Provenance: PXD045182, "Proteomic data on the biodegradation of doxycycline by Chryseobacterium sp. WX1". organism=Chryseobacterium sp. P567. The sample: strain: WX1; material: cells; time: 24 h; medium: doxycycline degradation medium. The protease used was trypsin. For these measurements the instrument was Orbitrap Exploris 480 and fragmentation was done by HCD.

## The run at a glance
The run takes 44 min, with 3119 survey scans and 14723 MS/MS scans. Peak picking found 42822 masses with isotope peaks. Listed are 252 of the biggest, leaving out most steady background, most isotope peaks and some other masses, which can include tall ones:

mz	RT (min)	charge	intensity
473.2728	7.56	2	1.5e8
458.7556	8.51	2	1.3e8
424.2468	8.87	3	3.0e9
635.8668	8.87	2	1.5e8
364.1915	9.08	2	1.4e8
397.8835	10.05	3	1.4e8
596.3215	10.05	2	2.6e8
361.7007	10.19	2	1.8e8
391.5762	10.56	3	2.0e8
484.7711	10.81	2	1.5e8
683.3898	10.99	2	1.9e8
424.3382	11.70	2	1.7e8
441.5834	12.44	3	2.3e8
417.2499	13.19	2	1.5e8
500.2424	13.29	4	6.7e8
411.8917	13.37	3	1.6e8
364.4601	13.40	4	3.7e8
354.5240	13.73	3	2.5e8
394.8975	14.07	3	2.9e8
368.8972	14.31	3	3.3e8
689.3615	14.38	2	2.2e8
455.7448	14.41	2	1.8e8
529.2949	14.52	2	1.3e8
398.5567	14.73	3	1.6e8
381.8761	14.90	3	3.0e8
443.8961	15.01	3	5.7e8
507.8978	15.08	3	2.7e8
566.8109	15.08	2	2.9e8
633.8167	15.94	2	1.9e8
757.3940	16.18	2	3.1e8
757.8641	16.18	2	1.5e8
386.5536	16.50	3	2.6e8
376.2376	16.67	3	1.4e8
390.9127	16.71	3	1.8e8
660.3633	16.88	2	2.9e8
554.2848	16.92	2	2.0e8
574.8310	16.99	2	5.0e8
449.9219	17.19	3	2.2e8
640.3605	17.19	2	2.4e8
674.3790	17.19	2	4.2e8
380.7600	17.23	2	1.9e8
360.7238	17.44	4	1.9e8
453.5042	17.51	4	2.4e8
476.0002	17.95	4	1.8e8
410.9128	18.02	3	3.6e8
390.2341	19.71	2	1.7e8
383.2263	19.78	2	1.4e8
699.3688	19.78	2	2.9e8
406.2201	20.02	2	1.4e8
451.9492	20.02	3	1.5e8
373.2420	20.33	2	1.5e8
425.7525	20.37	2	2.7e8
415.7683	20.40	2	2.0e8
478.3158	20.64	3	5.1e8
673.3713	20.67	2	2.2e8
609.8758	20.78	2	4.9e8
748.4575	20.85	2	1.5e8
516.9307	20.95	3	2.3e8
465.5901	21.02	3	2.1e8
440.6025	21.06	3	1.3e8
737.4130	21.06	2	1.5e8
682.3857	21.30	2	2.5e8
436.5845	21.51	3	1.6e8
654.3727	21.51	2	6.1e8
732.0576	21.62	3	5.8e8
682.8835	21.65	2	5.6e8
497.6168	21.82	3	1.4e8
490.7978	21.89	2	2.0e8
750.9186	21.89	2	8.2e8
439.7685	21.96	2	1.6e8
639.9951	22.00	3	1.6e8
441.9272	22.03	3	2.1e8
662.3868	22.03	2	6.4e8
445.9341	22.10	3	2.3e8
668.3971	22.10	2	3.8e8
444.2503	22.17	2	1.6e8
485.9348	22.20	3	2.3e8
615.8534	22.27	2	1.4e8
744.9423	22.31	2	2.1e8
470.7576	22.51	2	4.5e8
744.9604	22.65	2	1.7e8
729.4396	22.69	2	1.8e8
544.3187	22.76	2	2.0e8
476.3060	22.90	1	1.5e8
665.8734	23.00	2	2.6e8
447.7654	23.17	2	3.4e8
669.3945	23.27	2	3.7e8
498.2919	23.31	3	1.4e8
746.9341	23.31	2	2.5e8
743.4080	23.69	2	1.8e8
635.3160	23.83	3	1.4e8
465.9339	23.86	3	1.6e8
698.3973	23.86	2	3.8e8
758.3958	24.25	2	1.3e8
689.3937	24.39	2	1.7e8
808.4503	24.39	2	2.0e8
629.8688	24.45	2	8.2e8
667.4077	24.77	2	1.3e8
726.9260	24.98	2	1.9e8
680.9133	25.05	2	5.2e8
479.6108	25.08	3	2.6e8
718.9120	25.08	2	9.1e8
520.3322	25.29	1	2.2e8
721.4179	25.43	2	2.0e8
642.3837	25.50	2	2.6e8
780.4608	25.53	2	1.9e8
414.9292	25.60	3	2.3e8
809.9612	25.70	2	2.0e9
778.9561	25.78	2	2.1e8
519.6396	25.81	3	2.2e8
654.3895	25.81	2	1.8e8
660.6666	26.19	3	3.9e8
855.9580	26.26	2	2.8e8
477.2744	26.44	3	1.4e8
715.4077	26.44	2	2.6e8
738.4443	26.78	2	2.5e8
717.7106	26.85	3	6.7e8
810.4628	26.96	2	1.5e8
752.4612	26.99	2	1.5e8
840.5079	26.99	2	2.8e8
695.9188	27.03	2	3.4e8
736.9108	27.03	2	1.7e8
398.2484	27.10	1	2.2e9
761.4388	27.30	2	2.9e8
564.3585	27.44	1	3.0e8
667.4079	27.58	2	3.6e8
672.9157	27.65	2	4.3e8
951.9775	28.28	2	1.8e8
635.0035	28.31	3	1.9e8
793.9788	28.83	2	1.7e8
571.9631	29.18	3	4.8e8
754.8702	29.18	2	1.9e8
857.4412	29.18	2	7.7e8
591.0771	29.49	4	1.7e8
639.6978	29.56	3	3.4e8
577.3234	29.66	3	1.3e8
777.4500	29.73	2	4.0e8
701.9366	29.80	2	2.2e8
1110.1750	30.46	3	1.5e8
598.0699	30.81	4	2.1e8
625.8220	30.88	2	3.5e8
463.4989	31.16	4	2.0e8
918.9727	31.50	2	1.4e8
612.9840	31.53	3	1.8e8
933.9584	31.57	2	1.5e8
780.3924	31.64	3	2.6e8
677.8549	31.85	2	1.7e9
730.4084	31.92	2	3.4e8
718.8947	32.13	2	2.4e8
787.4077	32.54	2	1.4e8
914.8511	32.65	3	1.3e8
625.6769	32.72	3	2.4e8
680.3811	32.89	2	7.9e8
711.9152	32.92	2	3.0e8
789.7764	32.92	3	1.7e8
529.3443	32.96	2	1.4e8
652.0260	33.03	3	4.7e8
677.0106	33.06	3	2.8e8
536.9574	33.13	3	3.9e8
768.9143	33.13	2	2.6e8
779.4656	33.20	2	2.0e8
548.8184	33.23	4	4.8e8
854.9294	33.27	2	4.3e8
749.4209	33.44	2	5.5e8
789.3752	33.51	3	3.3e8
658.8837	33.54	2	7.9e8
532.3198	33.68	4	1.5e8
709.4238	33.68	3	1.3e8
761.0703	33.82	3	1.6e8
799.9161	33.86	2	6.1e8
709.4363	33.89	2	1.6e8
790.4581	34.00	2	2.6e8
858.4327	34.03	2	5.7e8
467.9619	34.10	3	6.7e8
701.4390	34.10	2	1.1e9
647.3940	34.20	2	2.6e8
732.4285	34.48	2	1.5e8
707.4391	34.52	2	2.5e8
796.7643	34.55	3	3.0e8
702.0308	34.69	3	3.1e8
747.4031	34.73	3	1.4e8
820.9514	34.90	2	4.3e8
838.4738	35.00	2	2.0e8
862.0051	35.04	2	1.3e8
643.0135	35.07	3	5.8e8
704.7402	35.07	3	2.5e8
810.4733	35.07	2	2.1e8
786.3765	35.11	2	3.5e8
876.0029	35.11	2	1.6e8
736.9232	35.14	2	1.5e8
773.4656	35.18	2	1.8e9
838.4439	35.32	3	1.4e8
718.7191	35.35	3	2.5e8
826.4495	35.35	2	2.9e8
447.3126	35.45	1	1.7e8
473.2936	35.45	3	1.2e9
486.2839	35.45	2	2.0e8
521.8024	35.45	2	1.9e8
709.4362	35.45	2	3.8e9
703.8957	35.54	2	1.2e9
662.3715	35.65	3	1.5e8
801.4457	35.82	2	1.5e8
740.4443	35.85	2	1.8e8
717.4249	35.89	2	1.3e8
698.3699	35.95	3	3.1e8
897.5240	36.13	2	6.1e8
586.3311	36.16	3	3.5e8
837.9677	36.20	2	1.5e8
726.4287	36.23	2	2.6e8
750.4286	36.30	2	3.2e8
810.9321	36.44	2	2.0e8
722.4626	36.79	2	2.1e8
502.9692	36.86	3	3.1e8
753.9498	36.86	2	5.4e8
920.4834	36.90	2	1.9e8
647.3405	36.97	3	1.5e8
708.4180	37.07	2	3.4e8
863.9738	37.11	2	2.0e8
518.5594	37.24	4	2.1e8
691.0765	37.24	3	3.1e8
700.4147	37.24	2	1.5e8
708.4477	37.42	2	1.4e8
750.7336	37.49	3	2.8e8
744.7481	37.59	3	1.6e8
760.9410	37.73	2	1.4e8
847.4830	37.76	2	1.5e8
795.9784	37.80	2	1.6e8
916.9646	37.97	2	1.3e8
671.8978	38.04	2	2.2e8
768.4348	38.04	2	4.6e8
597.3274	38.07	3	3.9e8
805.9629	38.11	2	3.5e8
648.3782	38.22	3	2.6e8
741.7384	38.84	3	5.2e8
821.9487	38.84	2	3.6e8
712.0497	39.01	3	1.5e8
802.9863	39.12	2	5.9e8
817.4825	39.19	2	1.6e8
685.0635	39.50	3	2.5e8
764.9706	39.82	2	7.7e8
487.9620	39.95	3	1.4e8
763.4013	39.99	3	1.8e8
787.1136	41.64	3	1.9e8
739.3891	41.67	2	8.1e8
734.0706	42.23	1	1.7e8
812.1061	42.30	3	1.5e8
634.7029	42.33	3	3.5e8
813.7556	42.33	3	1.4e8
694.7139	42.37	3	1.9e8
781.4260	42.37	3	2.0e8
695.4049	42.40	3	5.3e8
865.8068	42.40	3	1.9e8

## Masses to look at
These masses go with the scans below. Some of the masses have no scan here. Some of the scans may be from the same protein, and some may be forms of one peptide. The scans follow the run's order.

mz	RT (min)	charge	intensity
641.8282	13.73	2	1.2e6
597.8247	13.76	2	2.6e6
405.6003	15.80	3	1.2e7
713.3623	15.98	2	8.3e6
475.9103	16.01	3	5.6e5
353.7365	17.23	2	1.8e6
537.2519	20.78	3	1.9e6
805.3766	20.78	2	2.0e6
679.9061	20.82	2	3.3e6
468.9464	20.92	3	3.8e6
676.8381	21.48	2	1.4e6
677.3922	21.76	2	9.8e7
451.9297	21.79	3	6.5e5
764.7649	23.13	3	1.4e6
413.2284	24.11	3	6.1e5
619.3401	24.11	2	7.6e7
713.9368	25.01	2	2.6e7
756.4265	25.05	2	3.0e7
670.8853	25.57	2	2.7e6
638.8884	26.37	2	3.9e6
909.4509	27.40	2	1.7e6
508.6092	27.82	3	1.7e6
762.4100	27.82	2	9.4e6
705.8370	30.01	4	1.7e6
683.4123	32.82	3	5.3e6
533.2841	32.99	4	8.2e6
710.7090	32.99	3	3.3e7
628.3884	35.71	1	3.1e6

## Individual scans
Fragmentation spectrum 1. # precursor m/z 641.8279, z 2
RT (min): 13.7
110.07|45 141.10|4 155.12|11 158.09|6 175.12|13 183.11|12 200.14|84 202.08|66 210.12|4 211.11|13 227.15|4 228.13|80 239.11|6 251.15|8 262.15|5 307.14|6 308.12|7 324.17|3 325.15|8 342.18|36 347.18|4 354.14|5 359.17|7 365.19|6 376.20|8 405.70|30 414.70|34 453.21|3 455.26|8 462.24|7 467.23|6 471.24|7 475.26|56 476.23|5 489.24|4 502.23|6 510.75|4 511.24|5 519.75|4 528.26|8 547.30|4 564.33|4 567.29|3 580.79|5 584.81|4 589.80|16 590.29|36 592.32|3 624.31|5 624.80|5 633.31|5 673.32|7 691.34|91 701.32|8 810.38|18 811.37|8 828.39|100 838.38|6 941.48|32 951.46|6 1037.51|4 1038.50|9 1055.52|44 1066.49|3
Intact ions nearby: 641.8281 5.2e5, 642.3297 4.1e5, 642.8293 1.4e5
Top candidate: NLNLHTDVNSR [0.99]
Fragment ions:
ion	m/z
imm(H)	110.07
y(1)-17	158.09
y(1)	175.12
a(2)	200.14
b(2)-18	210.12
b(2)-17	211.11
b(2)	228.13
internal-HT	239.11
internal-LH	251.15
y(2)	262.15
b(3)-18	324.17
b(3)-17	325.15
b(3)	342.18
internal-HTD	354.14
y(3)-17	359.17
internal-NLH	365.19
y(3)	376.20
y(7)-18(2+)	405.70
y(7)(2+)	414.70
internal-HTDV	453.21
b(4)	455.26
y(8)-18(2+)	462.24
y(8)(2+)	471.24
y(4)	475.26
y(9)-17(2+)	519.75
y(9)(2+)	528.26
a(5)	564.33
y(10)(2+)	584.81
y(5)	590.29
b(5)	592.32
prec-17(2+)	633.31
y(6)-18	673.32
y(6)	691.34
y(7)-18	810.38
y(7)-17	811.37
y(7)	828.39
y(8)	941.48
y(9)-18	1037.51
y(9)-17	1038.50
y(9)	1055.52

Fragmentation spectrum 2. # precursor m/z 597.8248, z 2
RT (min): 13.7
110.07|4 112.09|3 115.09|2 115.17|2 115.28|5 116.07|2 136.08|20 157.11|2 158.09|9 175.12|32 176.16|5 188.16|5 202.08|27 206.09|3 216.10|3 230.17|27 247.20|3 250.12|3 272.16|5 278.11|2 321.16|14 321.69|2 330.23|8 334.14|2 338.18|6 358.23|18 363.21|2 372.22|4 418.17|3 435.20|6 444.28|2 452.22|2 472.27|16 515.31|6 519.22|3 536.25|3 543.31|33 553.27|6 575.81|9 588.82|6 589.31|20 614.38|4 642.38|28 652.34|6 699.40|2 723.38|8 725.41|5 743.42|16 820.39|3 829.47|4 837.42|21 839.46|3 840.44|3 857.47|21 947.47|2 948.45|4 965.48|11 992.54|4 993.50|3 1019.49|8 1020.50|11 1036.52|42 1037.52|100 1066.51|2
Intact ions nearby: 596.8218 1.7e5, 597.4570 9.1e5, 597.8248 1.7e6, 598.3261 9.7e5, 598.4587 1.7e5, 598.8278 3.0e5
Top candidate: (tmt)-QNAVTNYR [0.99]
Fragment ions:
ion	m/z
imm(R-17)	112.09
imm(Y)	136.08
y(1)-18	157.11
y(1)-17	158.09
y(1)	175.12
internal-TN	216.10
tag ion	230.17
internal-NY-28	250.12
internal-AVT	272.16
internal-NY	278.11
y(2)-17	321.16
a(1)	330.23
y(2)	338.18
b(1)	358.23
y(3)-17	435.20
a(2)	444.28
y(3)	452.22
b(2)	472.27
a(3)	515.31
y(4)-17	536.25
b(3)	543.31
y(4)	553.27
prec-18(2+)	588.82
prec-17(2+)	589.31
a(4)	614.38
b(4)	642.38
y(5)	652.34
y(6)	723.38
b(5)-18	725.41
b(5)	743.42
y(7)-17	820.39
a(6)	829.47
y(7)	837.42
b(6)-18	839.46
b(6)-17	840.44
b(6)	857.47

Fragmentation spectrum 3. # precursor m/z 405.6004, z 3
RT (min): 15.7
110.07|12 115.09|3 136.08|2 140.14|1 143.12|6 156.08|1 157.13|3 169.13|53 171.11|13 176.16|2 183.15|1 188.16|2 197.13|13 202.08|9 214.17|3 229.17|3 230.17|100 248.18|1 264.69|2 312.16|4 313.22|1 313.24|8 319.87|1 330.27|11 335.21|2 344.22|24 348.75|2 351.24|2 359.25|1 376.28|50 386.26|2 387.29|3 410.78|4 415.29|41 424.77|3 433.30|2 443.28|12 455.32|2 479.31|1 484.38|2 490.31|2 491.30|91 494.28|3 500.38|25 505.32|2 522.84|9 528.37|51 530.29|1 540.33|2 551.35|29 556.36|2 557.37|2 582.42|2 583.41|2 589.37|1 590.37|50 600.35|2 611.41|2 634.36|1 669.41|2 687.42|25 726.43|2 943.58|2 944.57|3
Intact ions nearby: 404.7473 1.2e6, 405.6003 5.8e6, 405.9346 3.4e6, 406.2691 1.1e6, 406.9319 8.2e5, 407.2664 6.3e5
Top candidate: IGK(tmt)PVDK(tmt) [0.99]
Fragment ions:
ion	m/z
a(2)	143.12
internal-PV-28	169.13
b(2)	171.11
internal-PV	197.13
tag ion	230.17
b(3)(2+)	264.69
internal-PVD	312.16
b(4)(2+)	313.22
y(4)-18(2+)	335.21
y(4)(2+)	344.22
y(1)-17	359.25
y(1)	376.28
internal-GK(tmt)-28	387.29
internal-GK(tmt)	415.29
internal-K(tmt)P	455.32
y(2)	491.30
a(3)	500.38
y(5)(2+)	522.84
b(3)	528.37
y(6)(2+)	551.35
y(3)	590.37
internal-GK(tmt)PV	611.41
y(4)-18	669.41
y(4)	687.42

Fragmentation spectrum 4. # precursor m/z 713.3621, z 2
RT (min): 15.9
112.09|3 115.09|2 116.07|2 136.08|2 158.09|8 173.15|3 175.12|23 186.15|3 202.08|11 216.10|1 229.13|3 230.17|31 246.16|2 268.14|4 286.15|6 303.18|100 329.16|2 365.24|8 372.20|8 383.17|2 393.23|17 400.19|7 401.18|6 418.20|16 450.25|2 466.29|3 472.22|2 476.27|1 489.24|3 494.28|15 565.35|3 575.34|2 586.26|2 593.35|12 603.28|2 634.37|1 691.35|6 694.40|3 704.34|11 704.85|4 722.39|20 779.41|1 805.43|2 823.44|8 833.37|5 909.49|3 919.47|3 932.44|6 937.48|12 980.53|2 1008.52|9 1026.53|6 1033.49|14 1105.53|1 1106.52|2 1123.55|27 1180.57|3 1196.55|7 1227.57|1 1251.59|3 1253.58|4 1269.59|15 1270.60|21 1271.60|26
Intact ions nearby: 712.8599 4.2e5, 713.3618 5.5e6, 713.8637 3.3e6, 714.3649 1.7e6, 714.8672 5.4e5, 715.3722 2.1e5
Top candidate: (tmt)-YTVETDANGAR [0.99]
Fragment ions:
ion	m/z
imm(R-17)	112.09
imm(Y)	136.08
y(1)-17	158.09
y(1)	175.12
y(2)-17	229.13
tag ion	230.17
y(2)	246.16
y(3)-17	286.15
y(3)	303.18
a(1)	365.24
b(1)	393.23
y(4)-17	400.19
a(2)	466.29
b(2)-18	476.27
b(2)	494.28
a(3)	565.35
b(3)-18	575.34
y(6)-17	586.26
b(3)	593.35
y(6)	603.28
a(4)	694.40
prec-17(2+)	704.85
b(4)	722.39
b(5)-18	805.43
b(5)	823.44
y(8)	833.37
y(9)	932.44
y(10)	1033.49
b(8)-18	1105.53
b(8)-17	1106.52
b(8)	1123.55
b(9)	1180.57

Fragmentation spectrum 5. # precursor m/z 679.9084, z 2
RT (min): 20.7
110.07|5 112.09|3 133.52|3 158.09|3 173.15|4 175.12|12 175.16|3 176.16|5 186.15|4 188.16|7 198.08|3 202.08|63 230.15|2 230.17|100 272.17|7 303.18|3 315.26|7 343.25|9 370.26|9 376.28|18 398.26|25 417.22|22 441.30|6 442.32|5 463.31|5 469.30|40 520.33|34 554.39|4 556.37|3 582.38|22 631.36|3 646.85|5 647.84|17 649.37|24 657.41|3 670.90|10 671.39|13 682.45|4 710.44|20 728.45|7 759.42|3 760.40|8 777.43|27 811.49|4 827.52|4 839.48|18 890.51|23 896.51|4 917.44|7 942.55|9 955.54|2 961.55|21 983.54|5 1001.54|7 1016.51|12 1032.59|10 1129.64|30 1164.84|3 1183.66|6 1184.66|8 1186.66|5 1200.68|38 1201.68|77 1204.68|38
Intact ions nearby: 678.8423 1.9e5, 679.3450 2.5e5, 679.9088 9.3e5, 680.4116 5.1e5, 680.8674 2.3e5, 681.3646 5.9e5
Top candidate: (tmt)-PAALQEGSK(tmt) [0.99]
Fragment ions:
ion	m/z
tag ion	230.17
a(2)	370.26
y(1)	376.28
b(2)	398.26
a(3)	441.30
y(2)	463.31
b(3)	469.30
y(3)	520.33
a(4)	554.39
b(4)	582.38
y(4)-18	631.36
y(4)	649.37
prec-18(2+)	670.90
prec-17(2+)	671.39
a(5)	682.45
b(5)	710.44
y(5)-18	759.42
y(5)-17	760.40
y(5)	777.43
a(6)	811.49
b(6)	839.48
y(6)	890.51
b(7)	896.51
a(8)	955.54
y(7)	961.55
b(8)	983.54
y(8)	1032.59

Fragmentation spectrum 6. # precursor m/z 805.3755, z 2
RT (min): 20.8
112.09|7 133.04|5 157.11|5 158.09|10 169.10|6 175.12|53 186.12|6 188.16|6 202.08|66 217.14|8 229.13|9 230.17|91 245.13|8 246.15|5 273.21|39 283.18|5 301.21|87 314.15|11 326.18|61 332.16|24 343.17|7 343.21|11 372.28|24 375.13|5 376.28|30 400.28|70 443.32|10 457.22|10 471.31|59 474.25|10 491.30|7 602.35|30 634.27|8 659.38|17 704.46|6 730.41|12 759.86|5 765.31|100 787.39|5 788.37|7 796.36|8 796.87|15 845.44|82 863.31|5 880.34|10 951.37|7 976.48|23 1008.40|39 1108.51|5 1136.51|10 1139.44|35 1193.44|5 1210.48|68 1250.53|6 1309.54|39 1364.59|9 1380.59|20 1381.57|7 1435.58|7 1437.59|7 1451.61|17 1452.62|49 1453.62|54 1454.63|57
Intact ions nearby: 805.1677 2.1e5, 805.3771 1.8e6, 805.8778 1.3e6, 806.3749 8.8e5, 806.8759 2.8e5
Top candidate: (tmt)-AVAMGADMC(cam)NNAR [0.99]
Fragment ions:
ion	m/z
imm(R-17)	112.09
imm(C(cam))	133.04
y(1)-18	157.11
y(1)-17	158.09
y(1)	175.12
y(2)-17	229.13
tag ion	230.17
y(2)	246.15
a(1)	273.21
b(1)	301.21
y(3)-17	343.17
a(2)	372.28
internal-MGAD	375.13
b(2)	400.28
a(3)	443.32
y(4)-17	457.22
b(3)	471.31
y(4)	474.25
b(4)	602.35
y(5)	634.27
b(5)	659.38
b(6)	730.41
y(6)	765.31
prec-18(2+)	796.36
prec-17(2+)	796.87
b(7)	845.44
y(7)-17	863.31
y(7)	880.34
y(8)	951.37
b(8)	976.48
y(9)	1008.40
b(9)	1136.51
y(10)	1139.44
y(11)-17	1193.44
y(11)	1210.48
y(12)	1309.54
b(11)	1364.59

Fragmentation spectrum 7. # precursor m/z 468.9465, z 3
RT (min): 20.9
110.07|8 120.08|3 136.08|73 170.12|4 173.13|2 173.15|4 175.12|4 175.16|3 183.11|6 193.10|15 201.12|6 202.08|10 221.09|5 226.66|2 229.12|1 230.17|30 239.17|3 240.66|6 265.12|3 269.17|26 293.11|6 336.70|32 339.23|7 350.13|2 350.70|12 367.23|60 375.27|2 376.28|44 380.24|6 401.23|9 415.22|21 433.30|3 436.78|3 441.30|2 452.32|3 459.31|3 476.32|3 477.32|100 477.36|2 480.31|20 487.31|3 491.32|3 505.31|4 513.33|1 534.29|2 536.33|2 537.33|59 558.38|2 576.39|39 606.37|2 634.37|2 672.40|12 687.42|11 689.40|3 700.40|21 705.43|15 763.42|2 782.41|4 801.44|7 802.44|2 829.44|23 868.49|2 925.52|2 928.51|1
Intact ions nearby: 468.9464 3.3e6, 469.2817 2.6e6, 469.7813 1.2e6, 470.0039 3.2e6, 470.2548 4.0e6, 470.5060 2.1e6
Top candidate: (tmt)-HIGYEVTK(tmt) [0.99]
Fragment ions:
ion	m/z
imm(H)	110.07
imm(Y)	136.08
internal-VT-28	173.13
internal-VT-18	183.11
internal-GY-28	193.10
internal-VT	201.12
internal-GY	221.09
internal-EV	229.12
tag ion	230.17
y(2)(2+)	239.17
b(2)(2+)	240.66
internal-YE-28	265.12
b(3)(2+)	269.17
internal-YE	293.11
a(1)	339.23
internal-GYE	350.13
b(4)(2+)	350.70
b(1)	367.23
y(1)	376.28
b(5)(2+)	415.22
a(2)	452.32
y(2)-18	459.31
y(2)	477.32
b(2)	480.31
b(3)	537.33
y(3)-18	558.38
y(3)	576.39
a(4)	672.40
y(4)-18	687.42
b(4)	700.40
y(4)	705.43
a(5)	801.44
b(5)	829.44
y(5)	868.49
y(6)	925.52
b(6)	928.51

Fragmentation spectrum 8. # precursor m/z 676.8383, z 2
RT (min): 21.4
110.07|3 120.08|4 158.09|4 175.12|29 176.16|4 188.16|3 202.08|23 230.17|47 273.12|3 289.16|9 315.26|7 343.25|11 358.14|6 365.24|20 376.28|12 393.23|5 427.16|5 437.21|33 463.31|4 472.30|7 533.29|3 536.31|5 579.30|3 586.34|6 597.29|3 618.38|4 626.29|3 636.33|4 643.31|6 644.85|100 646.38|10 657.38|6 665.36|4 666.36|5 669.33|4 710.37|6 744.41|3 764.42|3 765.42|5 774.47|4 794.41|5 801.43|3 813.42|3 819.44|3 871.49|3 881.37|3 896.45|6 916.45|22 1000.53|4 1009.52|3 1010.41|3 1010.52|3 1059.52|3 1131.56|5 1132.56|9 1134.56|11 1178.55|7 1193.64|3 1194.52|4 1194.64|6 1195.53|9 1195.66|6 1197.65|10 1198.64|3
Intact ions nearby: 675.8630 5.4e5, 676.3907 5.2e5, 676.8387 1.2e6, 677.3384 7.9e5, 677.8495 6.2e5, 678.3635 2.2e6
Top candidate: (tmt)-LENASGN(deam)FDR [0.99]
Fragment ions:
ion	m/z
imm(F)	120.08
y(1)-17	158.09
y(1)	175.12
tag ion	230.17
y(2)-17	273.12
a(1)	315.26
b(1)	343.25
y(3)	437.21
b(2)	472.30
b(3)	586.34
b(4)	657.38
b(5)	744.41
b(6)	801.43
y(8)	881.37
b(7)	916.45
y(9)	1010.41
b(9)	1178.55

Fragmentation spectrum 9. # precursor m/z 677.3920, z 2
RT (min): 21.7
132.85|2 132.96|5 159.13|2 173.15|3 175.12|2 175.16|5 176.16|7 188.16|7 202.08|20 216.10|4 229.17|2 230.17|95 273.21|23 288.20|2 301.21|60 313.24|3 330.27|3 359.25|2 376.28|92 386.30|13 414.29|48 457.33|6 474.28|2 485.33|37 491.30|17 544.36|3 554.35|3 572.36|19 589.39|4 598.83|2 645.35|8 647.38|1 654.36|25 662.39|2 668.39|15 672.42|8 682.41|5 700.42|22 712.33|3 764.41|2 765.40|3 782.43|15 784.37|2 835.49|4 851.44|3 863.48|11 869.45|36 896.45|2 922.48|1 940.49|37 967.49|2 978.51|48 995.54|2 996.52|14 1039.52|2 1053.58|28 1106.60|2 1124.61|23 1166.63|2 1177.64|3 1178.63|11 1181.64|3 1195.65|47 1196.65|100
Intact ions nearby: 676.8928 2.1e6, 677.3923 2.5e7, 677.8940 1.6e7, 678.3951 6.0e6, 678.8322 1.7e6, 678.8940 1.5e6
Top candidate: (tmt)-ALASQYDK(tmt) [0.99]
Fragment ions:
ion	m/z
internal-SQ	216.10
tag ion	230.17
a(1)	273.21
b(1)	301.21
y(1)-17	359.25
y(1)	376.28
a(2)	386.30
b(2)	414.29
a(3)	457.33
y(2)-17	474.28
b(3)	485.33
y(2)	491.30
a(4)	544.36
b(4)-18	554.35
b(4)	572.36
y(3)	654.36
prec-18(2+)	668.39
a(5)	672.42
b(5)-18	682.41
b(5)	700.42
y(4)-18	764.41
y(4)-17	765.40
y(4)	782.43
a(6)	835.49
y(5)-18	851.44
b(6)	863.48
y(5)	869.45
y(6)-18	922.48
y(6)	940.49
b(7)	978.51
y(7)	1053.58

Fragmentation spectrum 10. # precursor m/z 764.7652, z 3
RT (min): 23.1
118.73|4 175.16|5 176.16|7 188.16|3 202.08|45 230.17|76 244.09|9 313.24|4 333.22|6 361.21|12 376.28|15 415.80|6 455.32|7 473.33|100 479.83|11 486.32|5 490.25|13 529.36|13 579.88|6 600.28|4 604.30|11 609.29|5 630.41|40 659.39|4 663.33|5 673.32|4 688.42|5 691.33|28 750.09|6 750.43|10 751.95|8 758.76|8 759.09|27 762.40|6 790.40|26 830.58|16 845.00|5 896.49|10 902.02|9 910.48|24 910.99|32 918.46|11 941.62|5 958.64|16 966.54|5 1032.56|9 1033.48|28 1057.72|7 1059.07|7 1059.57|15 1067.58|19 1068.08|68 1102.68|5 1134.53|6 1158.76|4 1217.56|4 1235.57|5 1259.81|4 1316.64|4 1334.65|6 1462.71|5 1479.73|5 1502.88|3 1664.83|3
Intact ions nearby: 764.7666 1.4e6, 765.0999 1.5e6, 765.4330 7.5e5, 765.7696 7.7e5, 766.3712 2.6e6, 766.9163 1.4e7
Top candidate: (tmt)-MENSVQDTTVQK(tmt)PK(tmt) [0.99]
Fragment ions:
ion	m/z
tag ion	230.17
internal-EN	244.09
a(1)	333.22
b(1)	361.21
y(1)	376.28
y(3)(2+)	415.80
y(2)-18	455.32
y(2)	473.33
y(4)(2+)	479.83
internal-QK(tmt)	486.32
b(2)	490.25
y(5)(2+)	529.36
y(6)(2+)	579.88
b(3)	604.30
y(7)(2+)	630.41
a(4)	663.33
b(4)-18	673.32
b(4)	691.33
y(9)(2+)	751.95
prec-18(3+)	758.76
prec-17(3+)	759.09
a(5)	762.40
b(5)	790.40
y(3)	830.58
y(11)(2+)	845.00
y(12)(2+)	902.02
b(12)(2+)	910.48
b(12)(2+) isotope	910.99
b(6)	918.46
y(4)-17	941.62
y(4)	958.64
y(13)(2+)	966.54
b(7)	1033.48
y(5)	1057.72
b(8)	1134.53
y(6)	1158.76
b(9)-18	1217.56
b(9)	1235.57
y(7)	1259.81
b(10)-18	1316.64
b(10)	1334.65
b(11)	1462.71
y(9)	1502.88

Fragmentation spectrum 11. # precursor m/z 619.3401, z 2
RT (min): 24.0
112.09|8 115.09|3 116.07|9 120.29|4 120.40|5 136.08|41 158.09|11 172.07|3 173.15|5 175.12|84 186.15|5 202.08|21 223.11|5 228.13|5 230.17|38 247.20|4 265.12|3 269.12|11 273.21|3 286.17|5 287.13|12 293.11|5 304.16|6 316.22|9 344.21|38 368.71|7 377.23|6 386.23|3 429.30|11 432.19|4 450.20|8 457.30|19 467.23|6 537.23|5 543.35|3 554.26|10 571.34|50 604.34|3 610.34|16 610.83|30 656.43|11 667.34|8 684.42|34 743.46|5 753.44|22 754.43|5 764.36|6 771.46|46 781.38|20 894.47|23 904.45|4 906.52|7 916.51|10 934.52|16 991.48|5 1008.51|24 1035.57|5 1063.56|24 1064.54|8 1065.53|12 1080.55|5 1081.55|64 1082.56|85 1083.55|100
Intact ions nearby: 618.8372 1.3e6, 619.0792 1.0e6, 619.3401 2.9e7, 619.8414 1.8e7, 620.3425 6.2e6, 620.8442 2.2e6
Top candidate: (tmt)-NINLSYER [0.99]
Fragment ions:
ion	m/z
imm(R-17)	112.09
imm(Y)	136.08
y(1)-17	158.09
y(1)	175.12
internal-IN	228.13
tag ion	230.17
internal-YE-28	265.12
y(2)-17	287.13
internal-YE	293.11
y(2)	304.16
a(1)	316.22
b(1)	344.21
a(2)	429.30
y(3)-17	450.20
b(2)	457.30
y(3)	467.23
y(4)-17	537.23
a(3)	543.35
y(4)	554.26
b(3)	571.34
prec-18(2+)	610.34
prec-17(2+)	610.83
a(4)	656.43
y(5)	667.34
b(4)	684.42
a(5)	743.46
b(5)-18	753.44
b(5)-17	754.43
y(6)-17	764.36
b(5)	771.46
y(6)	781.38
y(7)	894.47
a(6)	906.52
b(6)-18	916.51
b(6)	934.52
a(7)	1035.57
b(7)	1063.56

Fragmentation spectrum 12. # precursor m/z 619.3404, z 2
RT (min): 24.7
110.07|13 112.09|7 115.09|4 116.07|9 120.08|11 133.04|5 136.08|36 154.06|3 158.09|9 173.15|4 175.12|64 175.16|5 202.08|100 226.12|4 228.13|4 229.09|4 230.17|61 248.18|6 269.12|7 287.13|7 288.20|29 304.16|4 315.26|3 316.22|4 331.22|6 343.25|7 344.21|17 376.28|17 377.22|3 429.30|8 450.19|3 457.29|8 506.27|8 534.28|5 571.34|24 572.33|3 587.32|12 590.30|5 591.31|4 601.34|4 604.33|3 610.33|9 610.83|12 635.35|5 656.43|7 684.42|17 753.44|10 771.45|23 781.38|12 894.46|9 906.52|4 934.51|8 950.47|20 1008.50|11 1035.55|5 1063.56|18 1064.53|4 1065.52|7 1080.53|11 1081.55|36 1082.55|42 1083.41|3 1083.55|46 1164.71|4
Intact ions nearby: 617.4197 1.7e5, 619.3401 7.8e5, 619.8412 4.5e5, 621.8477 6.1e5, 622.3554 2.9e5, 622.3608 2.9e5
The same precursor as scan 11. The peaks in common include scan 11's b(4), b(5), b(6), b(7), y(1), y(2), y(6) and y(7).
Top candidate: (tmt)-NINLSYER [0.99]
Fragment ions:
ion	m/z
imm(R-17)	112.09
imm(Y)	136.08
y(1)-17	158.09
y(1)	175.12
tag ion	230.17
y(4)-17(2+)	269.12
y(2)-17	287.13
y(2)	304.16
a(1)	316.22
b(1)	344.21
a(2)	429.30
y(3)-17	450.19
b(2)	457.29
b(3)	571.34
prec-18(2+)	610.33
prec-17(2+)	610.83
a(4)	656.43
b(4)	684.42
b(5)-18	753.44
b(5)	771.45
y(6)	781.38
y(7)	894.46
a(6)	906.52
b(6)	934.51
b(7)	1063.56

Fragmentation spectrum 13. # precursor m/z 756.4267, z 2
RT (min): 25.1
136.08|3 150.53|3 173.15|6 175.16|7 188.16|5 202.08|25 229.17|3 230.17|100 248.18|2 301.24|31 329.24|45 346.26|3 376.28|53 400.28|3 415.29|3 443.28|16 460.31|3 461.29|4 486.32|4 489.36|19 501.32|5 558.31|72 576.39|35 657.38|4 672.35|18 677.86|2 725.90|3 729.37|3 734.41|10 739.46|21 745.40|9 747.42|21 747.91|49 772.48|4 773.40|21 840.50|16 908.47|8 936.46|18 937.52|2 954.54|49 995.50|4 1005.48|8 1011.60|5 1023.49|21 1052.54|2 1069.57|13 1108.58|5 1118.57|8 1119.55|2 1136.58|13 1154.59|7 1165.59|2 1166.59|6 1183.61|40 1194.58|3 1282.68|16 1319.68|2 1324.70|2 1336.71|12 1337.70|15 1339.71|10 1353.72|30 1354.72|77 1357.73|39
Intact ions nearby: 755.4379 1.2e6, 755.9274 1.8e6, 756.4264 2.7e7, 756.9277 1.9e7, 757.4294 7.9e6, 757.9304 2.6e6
Top candidate: (tmt)-VNDNTYSLK(tmt) [0.99]
Fragment ions:
ion	m/z
imm(Y)	136.08
tag ion	230.17
a(1)	301.24
b(1)	329.24
y(1)	376.28
a(2)	415.29
b(2)	443.28
y(2)	489.36
b(3)	558.31
y(3)	576.39
b(4)	672.35
y(4)	739.46
a(5)	745.40
prec-18(2+)	747.42
prec-17(2+)	747.91
b(5)	773.40
y(5)	840.50
a(6)	908.47
b(6)	936.46
y(6)-17	937.52
y(6)	954.54
a(7)	995.50
b(7)-18	1005.48
b(7)	1023.49
y(7)-17	1052.54
y(7)	1069.57
a(8)	1108.58
b(8)-18	1118.57
b(8)-17	1119.55
b(8)	1136.58
y(8)-18	1165.59
y(8)-17	1166.59
y(8)	1183.61

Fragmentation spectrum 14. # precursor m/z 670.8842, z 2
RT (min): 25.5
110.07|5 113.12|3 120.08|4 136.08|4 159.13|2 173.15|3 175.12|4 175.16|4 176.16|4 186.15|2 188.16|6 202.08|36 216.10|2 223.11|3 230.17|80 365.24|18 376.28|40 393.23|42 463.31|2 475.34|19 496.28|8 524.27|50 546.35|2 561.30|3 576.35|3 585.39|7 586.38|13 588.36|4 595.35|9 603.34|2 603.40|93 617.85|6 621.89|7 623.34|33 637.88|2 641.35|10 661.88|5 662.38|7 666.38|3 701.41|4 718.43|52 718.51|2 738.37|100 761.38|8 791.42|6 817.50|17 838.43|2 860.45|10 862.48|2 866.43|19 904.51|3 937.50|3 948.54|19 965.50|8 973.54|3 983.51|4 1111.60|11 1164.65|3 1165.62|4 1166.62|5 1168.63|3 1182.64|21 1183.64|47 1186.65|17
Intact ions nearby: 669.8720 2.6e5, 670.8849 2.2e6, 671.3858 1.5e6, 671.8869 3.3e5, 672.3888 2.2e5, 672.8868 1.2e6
Top candidate: (tmt)-YMVN(deam)QVK(tmt) [0.99]
Fragment ions:
ion	m/z
imm(Y)	136.08
tag ion	230.17
a(1)	365.24
y(1)	376.28
b(1)	393.23
y(2)	475.34
a(2)	496.28
b(2)	524.27
y(3)-18	585.39
y(3)-17	586.38
a(3)	595.35
y(3)	603.40
b(3)	623.34
prec-18(2+)	661.88
prec-17(2+)	662.38
y(4)-17	701.41
y(4)	718.43
b(4)	738.37
y(5)	817.50
a(5)	838.43
b(5)	866.43
a(6)	937.50
y(6)	948.54
b(6)	965.50

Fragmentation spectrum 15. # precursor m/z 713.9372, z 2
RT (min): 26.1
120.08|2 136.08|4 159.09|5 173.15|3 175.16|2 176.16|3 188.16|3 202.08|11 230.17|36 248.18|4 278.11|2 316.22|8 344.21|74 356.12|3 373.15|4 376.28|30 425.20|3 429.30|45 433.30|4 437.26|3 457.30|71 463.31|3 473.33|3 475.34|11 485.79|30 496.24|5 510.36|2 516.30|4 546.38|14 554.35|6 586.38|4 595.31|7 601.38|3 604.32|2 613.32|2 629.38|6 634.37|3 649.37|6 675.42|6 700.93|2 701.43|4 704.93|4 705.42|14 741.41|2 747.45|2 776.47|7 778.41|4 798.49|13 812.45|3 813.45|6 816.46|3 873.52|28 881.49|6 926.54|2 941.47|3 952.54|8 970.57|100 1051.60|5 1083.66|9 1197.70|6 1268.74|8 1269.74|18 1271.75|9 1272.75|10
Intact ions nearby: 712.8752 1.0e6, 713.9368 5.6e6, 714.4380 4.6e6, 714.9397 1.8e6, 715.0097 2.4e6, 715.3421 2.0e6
Top candidate: (tmt)-NLPPTEAVK(tmt) [0.99]
Fragment ions:
ion	m/z
tag ion	230.17
a(1)	316.22
b(1)	344.21
y(1)	376.28
internal-PPTE	425.20
a(2)	429.30
y(6)(2+)	437.26
b(2)	457.30
y(2)	475.34
y(7)(2+)	485.79
internal-PPTEA	496.24
y(3)	546.38
b(3)	554.35
internal-PPTEAV	595.31
b(4)-17	634.37
y(4)	675.42
prec-18(2+)	704.93
prec-17(2+)	705.42
y(5)	776.47
y(6)	873.52
b(6)	881.49
b(7)	952.54
y(7)	970.57
b(8)	1051.60
y(8)	1083.66

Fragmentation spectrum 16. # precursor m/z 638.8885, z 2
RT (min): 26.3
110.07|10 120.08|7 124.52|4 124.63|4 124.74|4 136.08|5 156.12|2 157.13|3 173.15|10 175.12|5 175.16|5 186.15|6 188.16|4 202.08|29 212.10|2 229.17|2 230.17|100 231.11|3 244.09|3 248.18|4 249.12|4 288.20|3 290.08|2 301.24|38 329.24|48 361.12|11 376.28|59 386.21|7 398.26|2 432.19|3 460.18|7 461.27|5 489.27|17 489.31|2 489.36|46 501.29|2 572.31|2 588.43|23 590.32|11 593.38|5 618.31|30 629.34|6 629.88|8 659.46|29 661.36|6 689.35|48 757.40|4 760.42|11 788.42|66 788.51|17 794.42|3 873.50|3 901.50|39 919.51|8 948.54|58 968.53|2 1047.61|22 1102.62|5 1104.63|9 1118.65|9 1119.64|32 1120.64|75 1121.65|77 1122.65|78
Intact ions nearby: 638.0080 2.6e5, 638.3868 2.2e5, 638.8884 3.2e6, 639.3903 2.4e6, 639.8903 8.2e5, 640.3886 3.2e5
Top candidate: (tmt)-VC(cam)EAVIK(tmt) [0.99]
Fragment ions:
ion	m/z
tag ion	230.17
internal-C(cam)E	290.08
a(1)	301.24
b(1)	329.24
internal-C(cam)EA	361.12
y(1)	376.28
internal-C(cam)EAV	460.18
a(2)	461.27
b(2)	489.27
y(2)	489.36
y(3)	588.43
a(3)	590.32
b(3)	618.31
prec-18(2+)	629.88
y(4)	659.46
a(4)	661.36
b(4)	689.35
a(5)	760.42
b(5)	788.42
y(5)	788.51
a(6)	873.50
b(6)	901.50
y(6)	948.54

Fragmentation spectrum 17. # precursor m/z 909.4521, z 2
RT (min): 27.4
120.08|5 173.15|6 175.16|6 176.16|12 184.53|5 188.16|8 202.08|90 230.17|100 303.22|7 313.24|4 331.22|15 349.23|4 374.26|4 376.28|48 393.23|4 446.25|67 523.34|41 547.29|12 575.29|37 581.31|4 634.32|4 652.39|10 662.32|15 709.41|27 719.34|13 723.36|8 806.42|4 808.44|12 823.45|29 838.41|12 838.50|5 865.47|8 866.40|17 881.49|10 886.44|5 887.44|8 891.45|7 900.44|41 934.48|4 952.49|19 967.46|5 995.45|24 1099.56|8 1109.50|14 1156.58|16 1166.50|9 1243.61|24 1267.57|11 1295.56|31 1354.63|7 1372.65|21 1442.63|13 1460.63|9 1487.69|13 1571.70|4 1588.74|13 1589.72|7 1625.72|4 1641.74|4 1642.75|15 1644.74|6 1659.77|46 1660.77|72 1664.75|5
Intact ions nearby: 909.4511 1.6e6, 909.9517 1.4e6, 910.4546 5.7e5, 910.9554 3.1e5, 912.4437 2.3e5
Top candidate: (tmt)-TDESGFENGEFK(tmt) [0.99]
Fragment ions:
ion	m/z
imm(F)	120.08
tag ion	230.17
a(1)	303.22
b(1)	331.22
y(1)	376.28
b(2)	446.25
y(2)	523.34
a(3)	547.29
b(3)	575.29
a(4)	634.32
y(3)	652.39
b(4)	662.32
y(4)	709.41
b(5)	719.34
y(5)-17	806.42
y(5)	823.45
a(6)	838.41
b(6)	866.40
prec-18(2+)	900.44
y(6)-18	934.48
y(6)	952.49
a(7)	967.46
b(7)	995.45
y(7)	1099.56
b(8)	1109.50
y(8)	1156.58
b(9)	1166.50
y(9)	1243.61
b(10)	1295.56
y(10)-18	1354.63
y(10)	1372.65
b(11)	1442.63
y(11)	1487.69

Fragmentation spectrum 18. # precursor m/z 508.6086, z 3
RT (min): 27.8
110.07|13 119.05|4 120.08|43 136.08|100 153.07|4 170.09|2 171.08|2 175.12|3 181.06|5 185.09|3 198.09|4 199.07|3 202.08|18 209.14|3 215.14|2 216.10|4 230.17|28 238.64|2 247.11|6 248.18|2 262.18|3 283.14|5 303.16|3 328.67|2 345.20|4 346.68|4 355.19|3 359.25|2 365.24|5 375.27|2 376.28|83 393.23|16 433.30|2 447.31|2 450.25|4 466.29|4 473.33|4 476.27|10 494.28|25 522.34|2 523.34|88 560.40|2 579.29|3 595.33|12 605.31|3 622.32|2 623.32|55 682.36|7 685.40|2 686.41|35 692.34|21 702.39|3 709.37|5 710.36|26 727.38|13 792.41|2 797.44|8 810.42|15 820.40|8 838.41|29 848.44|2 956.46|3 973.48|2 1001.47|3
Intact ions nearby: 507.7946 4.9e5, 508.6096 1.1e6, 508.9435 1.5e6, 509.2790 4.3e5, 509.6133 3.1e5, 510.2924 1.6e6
Top candidate: (tmt)-YTESQYFK(tmt) [0.95]
Fragment ions:
ion	m/z
imm(F)	120.08
imm(Y)	136.08
internal-SQ-18	198.09
internal-SQ	216.10
tag ion	230.17
y(2)(2+)	262.18
y(1)-17	359.25
a(1)	365.24
y(1)	376.28
b(1)	393.23
a(2)	466.29
b(2)-18	476.27
b(2)	494.28
y(2)	523.34
a(3)	595.33
b(3)-18	605.31
b(3)	623.32
a(4)	682.36
y(3)	686.41
b(4)-18	692.34
b(4)	710.36
y(4)-17	797.44
a(5)	810.42
b(5)-18	820.40
b(5)	838.41
a(6)	973.48
b(6)	1001.47

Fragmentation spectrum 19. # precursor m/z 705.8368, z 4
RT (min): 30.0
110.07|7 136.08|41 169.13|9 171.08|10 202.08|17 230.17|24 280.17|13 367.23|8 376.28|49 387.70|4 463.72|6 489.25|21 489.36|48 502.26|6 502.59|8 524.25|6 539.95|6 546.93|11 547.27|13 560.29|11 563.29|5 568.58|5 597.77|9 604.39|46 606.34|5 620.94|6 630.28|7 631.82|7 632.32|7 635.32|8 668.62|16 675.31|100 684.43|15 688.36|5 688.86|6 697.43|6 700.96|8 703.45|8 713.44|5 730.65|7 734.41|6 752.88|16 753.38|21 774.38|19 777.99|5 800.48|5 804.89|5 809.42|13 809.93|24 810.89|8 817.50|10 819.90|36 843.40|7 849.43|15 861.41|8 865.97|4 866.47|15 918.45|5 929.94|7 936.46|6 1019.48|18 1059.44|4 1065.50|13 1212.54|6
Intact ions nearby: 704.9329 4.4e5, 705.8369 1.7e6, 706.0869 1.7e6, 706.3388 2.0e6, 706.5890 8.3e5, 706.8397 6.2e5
Top candidate: (tmt)-SGDADVSTGYPGSIEGQDNVDIK(tmt) with a calcium ion in place of two protons (+37.947 Da); the site is not settled [0.90]
Fragment ions:
ion	m/z
imm(Y)	136.08
tag ion	230.17
y(1)	376.28
b(3)	489.25
y(2)	489.36
b(4)	560.29
y(3)	604.39
b(5)	675.31
y(4)	703.45
b(6)	774.38
y(5)-17	800.48
y(13)-18(2+)	810.89
y(5)	817.50
y(13)(2+)	819.90
b(7)-18	843.40
b(7)	861.41
y(15)(2+)	929.94
b(9)	1019.48

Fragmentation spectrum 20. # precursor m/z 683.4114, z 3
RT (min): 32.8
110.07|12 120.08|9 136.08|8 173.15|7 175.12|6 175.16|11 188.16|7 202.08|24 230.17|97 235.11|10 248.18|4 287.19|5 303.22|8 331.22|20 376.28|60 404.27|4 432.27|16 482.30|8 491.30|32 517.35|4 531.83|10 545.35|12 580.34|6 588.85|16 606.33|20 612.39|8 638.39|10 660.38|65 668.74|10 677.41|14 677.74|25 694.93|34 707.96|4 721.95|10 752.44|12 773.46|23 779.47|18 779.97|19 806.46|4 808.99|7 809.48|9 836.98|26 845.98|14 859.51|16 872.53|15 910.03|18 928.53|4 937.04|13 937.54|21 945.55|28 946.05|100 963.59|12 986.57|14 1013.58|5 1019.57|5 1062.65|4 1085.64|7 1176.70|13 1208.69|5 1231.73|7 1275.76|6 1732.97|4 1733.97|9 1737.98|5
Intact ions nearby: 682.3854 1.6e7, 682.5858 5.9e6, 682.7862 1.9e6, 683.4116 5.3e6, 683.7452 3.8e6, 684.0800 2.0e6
Top candidate: (tmt)-TTIDLVNVK(tmt)DDK(tmt) [0.99]
Fragment ions:
ion	m/z
tag ion	230.17
a(1)	303.22
b(1)	331.22
y(1)	376.28
a(2)	404.27
b(2)	432.27
y(4)(2+)	482.30
y(2)	491.30
a(3)	517.35
y(5)(2+)	531.83
b(3)	545.35
y(6)-17(2+)	580.34
y(6)(2+)	588.85
y(3)	606.33
y(7)(2+)	638.39
b(4)	660.38
prec-18(3+)	677.41
prec-17(3+)	677.74
y(8)(2+)	694.93
b(9)(2+)	721.95
y(9)(2+)	752.44
b(5)	773.46
b(10)(2+)	779.47
b(10)(2+) isotope	779.97
y(10)(2+)	808.99
y(10)(2+) isotope	809.48
b(11)(2+)	836.98
y(11)(2+)	859.51
b(6)	872.53
y(4)	963.59
b(7)	986.57
y(5)	1062.65
b(8)	1085.64
y(6)	1176.70
y(7)	1275.76

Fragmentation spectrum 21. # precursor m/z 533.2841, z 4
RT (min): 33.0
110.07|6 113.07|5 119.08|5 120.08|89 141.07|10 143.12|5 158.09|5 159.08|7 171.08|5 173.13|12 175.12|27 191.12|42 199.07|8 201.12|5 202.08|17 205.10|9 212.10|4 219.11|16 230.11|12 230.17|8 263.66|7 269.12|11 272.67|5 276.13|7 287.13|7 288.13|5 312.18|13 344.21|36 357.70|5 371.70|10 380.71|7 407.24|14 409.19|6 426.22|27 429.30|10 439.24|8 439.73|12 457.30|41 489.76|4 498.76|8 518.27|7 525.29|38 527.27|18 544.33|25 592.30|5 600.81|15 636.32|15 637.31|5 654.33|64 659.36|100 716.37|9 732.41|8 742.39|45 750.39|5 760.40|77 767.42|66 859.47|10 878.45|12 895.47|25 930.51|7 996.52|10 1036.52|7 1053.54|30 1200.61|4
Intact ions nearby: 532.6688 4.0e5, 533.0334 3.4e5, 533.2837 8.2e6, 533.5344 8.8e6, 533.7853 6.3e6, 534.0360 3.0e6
Top candidate: (tmt)-NLSDTVAFGTQLEVNHR [0.99]
Fragment ions:
ion	m/z
imm(H)	110.07
imm(F)	120.08
internal-GT-18	141.07
y(1)-17	158.09
internal-GT	159.08
internal-LS-28	173.13
y(1)	175.12
internal-AF-28	191.12
internal-LS	201.12
internal-FG	205.10
internal-TQ-18	212.10
internal-AF	219.11
internal-TQ	230.11
tag ion	230.17
internal-GTQ-18	269.12
internal-AFG	276.13
internal-GTQ	287.13
y(2)	312.18
b(1)	344.21
y(3)-17	409.19
y(3)	426.22
a(2)	429.30
y(7)-18(2+)	439.24
y(7)-17(2+)	439.73
b(2)	457.30
y(8)-18(2+)	489.76
y(8)(2+)	498.76
y(9)-18(2+)	518.27
y(4)	525.29
y(9)(2+)	527.27
b(3)	544.33
y(10)-17(2+)	592.30
y(10)(2+)	600.81
y(11)(2+)	636.32
y(5)	654.33
b(4)	659.36
a(5)	732.41
b(5)-18	742.39
y(6)-17	750.39
b(5)	760.40
y(6)	767.42
b(6)	859.47
y(7)-17	878.45
y(7)	895.47
b(7)	930.51
y(8)	996.52
y(9)-17	1036.52
y(9)	1053.54
y(10)	1200.61

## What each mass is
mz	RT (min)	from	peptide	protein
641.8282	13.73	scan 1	NLNLHTDVNSR	2-isopropylmalate synthase (A0A411DMU7)
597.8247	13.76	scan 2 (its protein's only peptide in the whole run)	(tmt)-QNAVTNYR	tRNA pseudouridine synthase C (A0A411DRJ8) (rests on one peptide)
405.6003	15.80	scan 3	IGK(tmt)PVDK(tmt)	M13 family peptidase (A0A411DQR6)
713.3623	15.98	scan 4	(tmt)-YTVETDANGAR	DUF3575 domain-containing protein (A0AAD0YW10)
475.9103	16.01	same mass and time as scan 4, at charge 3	(tmt)-YTVETDANGAR	DUF3575 domain-containing protein (A0AAD0YW10)
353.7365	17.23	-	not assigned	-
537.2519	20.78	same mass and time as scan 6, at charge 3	(tmt)-AVAMGADMC(cam)NNAR	Glutamate synthase (A0A0N1KRS4)
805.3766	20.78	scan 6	(tmt)-AVAMGADMC(cam)NNAR	Glutamate synthase (A0A0N1KRS4)
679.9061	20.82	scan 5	(tmt)-PAALQEGSK(tmt)	Iron-sulfur cluster carrier protein (A0A0N0IUN5)
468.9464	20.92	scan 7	(tmt)-HIGYEVTK(tmt)	2-isopropylmalate synthase (A0A411DMU7)
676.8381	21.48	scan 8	(tmt)-LENASGN(deam)FDR	Efflux RND transporter periplasmic adaptor subunit (A0A411DRV0)
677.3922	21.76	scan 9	(tmt)-ALASQYDK(tmt)	M13 family peptidase (A0A411DQR6)
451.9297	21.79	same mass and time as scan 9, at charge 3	(tmt)-ALASQYDK(tmt)	M13 family peptidase (A0A411DQR6)
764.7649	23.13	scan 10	(tmt)-MENSVQDTTVQK(tmt)PK(tmt)	lipA
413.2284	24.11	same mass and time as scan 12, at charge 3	(tmt)-NINLSYER	DUF3575 domain-containing protein (A0AAD0YW10)
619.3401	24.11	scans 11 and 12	(tmt)-NINLSYER	DUF3575 domain-containing protein (A0AAD0YW10)
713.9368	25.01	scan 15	(tmt)-NLPPTEAVK(tmt)	Iron-sulfur cluster carrier protein (A0A0N0IUN5)
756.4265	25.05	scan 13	(tmt)-VNDNTYSLK(tmt)	Peptidase M61 (A0A411DQB2)
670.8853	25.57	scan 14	(tmt)-YMVN(deam)QVK(tmt)	M13 family peptidase (A0A411DQR6)
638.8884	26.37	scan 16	(tmt)-VC(cam)EAVIK(tmt)	2-isopropylmalate synthase (A0A411DMU7)
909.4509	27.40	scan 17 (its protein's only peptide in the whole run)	(tmt)-TDESGFENGEFK(tmt)	porQ (rests on one peptide)
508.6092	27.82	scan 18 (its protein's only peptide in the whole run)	(tmt)-YTESQYFK(tmt)	SDR family oxidoreductase (A0A411DHN6) (rests on one peptide)
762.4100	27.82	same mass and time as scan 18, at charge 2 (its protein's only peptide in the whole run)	(tmt)-YTESQYFK(tmt)	SDR family oxidoreductase (A0A411DHN6) (rests on one peptide)
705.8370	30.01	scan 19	(tmt)-SGDADVSTGYPGSIEGQDNVDIK(tmt) with a calcium ion in place of two protons (+37.947 Da); the site is not settled	Efflux RND transporter periplasmic adaptor subunit (A0A411DRV0)
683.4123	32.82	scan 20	(tmt)-TTIDLVNVK(tmt)DDK(tmt)	Peptidase M61 (A0A411DQB2)
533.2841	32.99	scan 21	(tmt)-NLSDTVAFGTQLEVNHR	Glutamate synthase (A0A0N1KRS4)
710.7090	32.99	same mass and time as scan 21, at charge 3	(tmt)-NLSDTVAFGTQLEVNHR	Glutamate synthase (A0A0N1KRS4)
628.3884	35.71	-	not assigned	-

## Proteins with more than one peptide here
- Scans 1, 7 and 16: 3 peptides of 2-isopropylmalate synthase (EU348_10975, A0A411DMU7, Chryseobacterium indologenes). These scans cover residues 155-161, 254-264 and 343-350 of its 387 residues.
- Scans 3, 9 and 14: 3 peptides of M13 family peptidase (EU348_16580, A0A411DQR6, Chryseobacterium indologenes). These scans cover residues 463-469, 558-565 and 635-641 of its 685 residues.
- Scans 4, 11 and 12: 2 peptides of DUF3575 domain-containing protein (EG352_12100, A0AAD0YW10, Chryseobacterium indologenes). These scans cover residues 43-50 and 220-230 of its 250 residues.
- Scans 5 and 15: 2 peptides of Iron-sulfur cluster carrier protein (AOB46_17680, A0A0N0IUN5, Chryseobacterium indologenes). These scans cover residues 318-326 and 348-356 of its 369 residues.
- Scans 6 and 21: 2 peptides of Glutamate synthase (AOB46_16215, A0A0N1KRS4, Chryseobacterium indologenes). These scans cover residues 100-116 and 392-404 of its 505 residues.
- Scans 8 and 19: 2 peptides of Efflux RND transporter periplasmic adaptor subunit (EU348_18565, A0A411DRV0, Chryseobacterium indologenes). These scans cover residues 46-68 and 254-263 of its 373 residues.
- Scans 13 and 20: 2 peptides of Peptidase M61 (EU348_15740, A0A411DQB2, Chryseobacterium indologenes). These scans cover residues 23-34 and 88-96 of its 618 residues.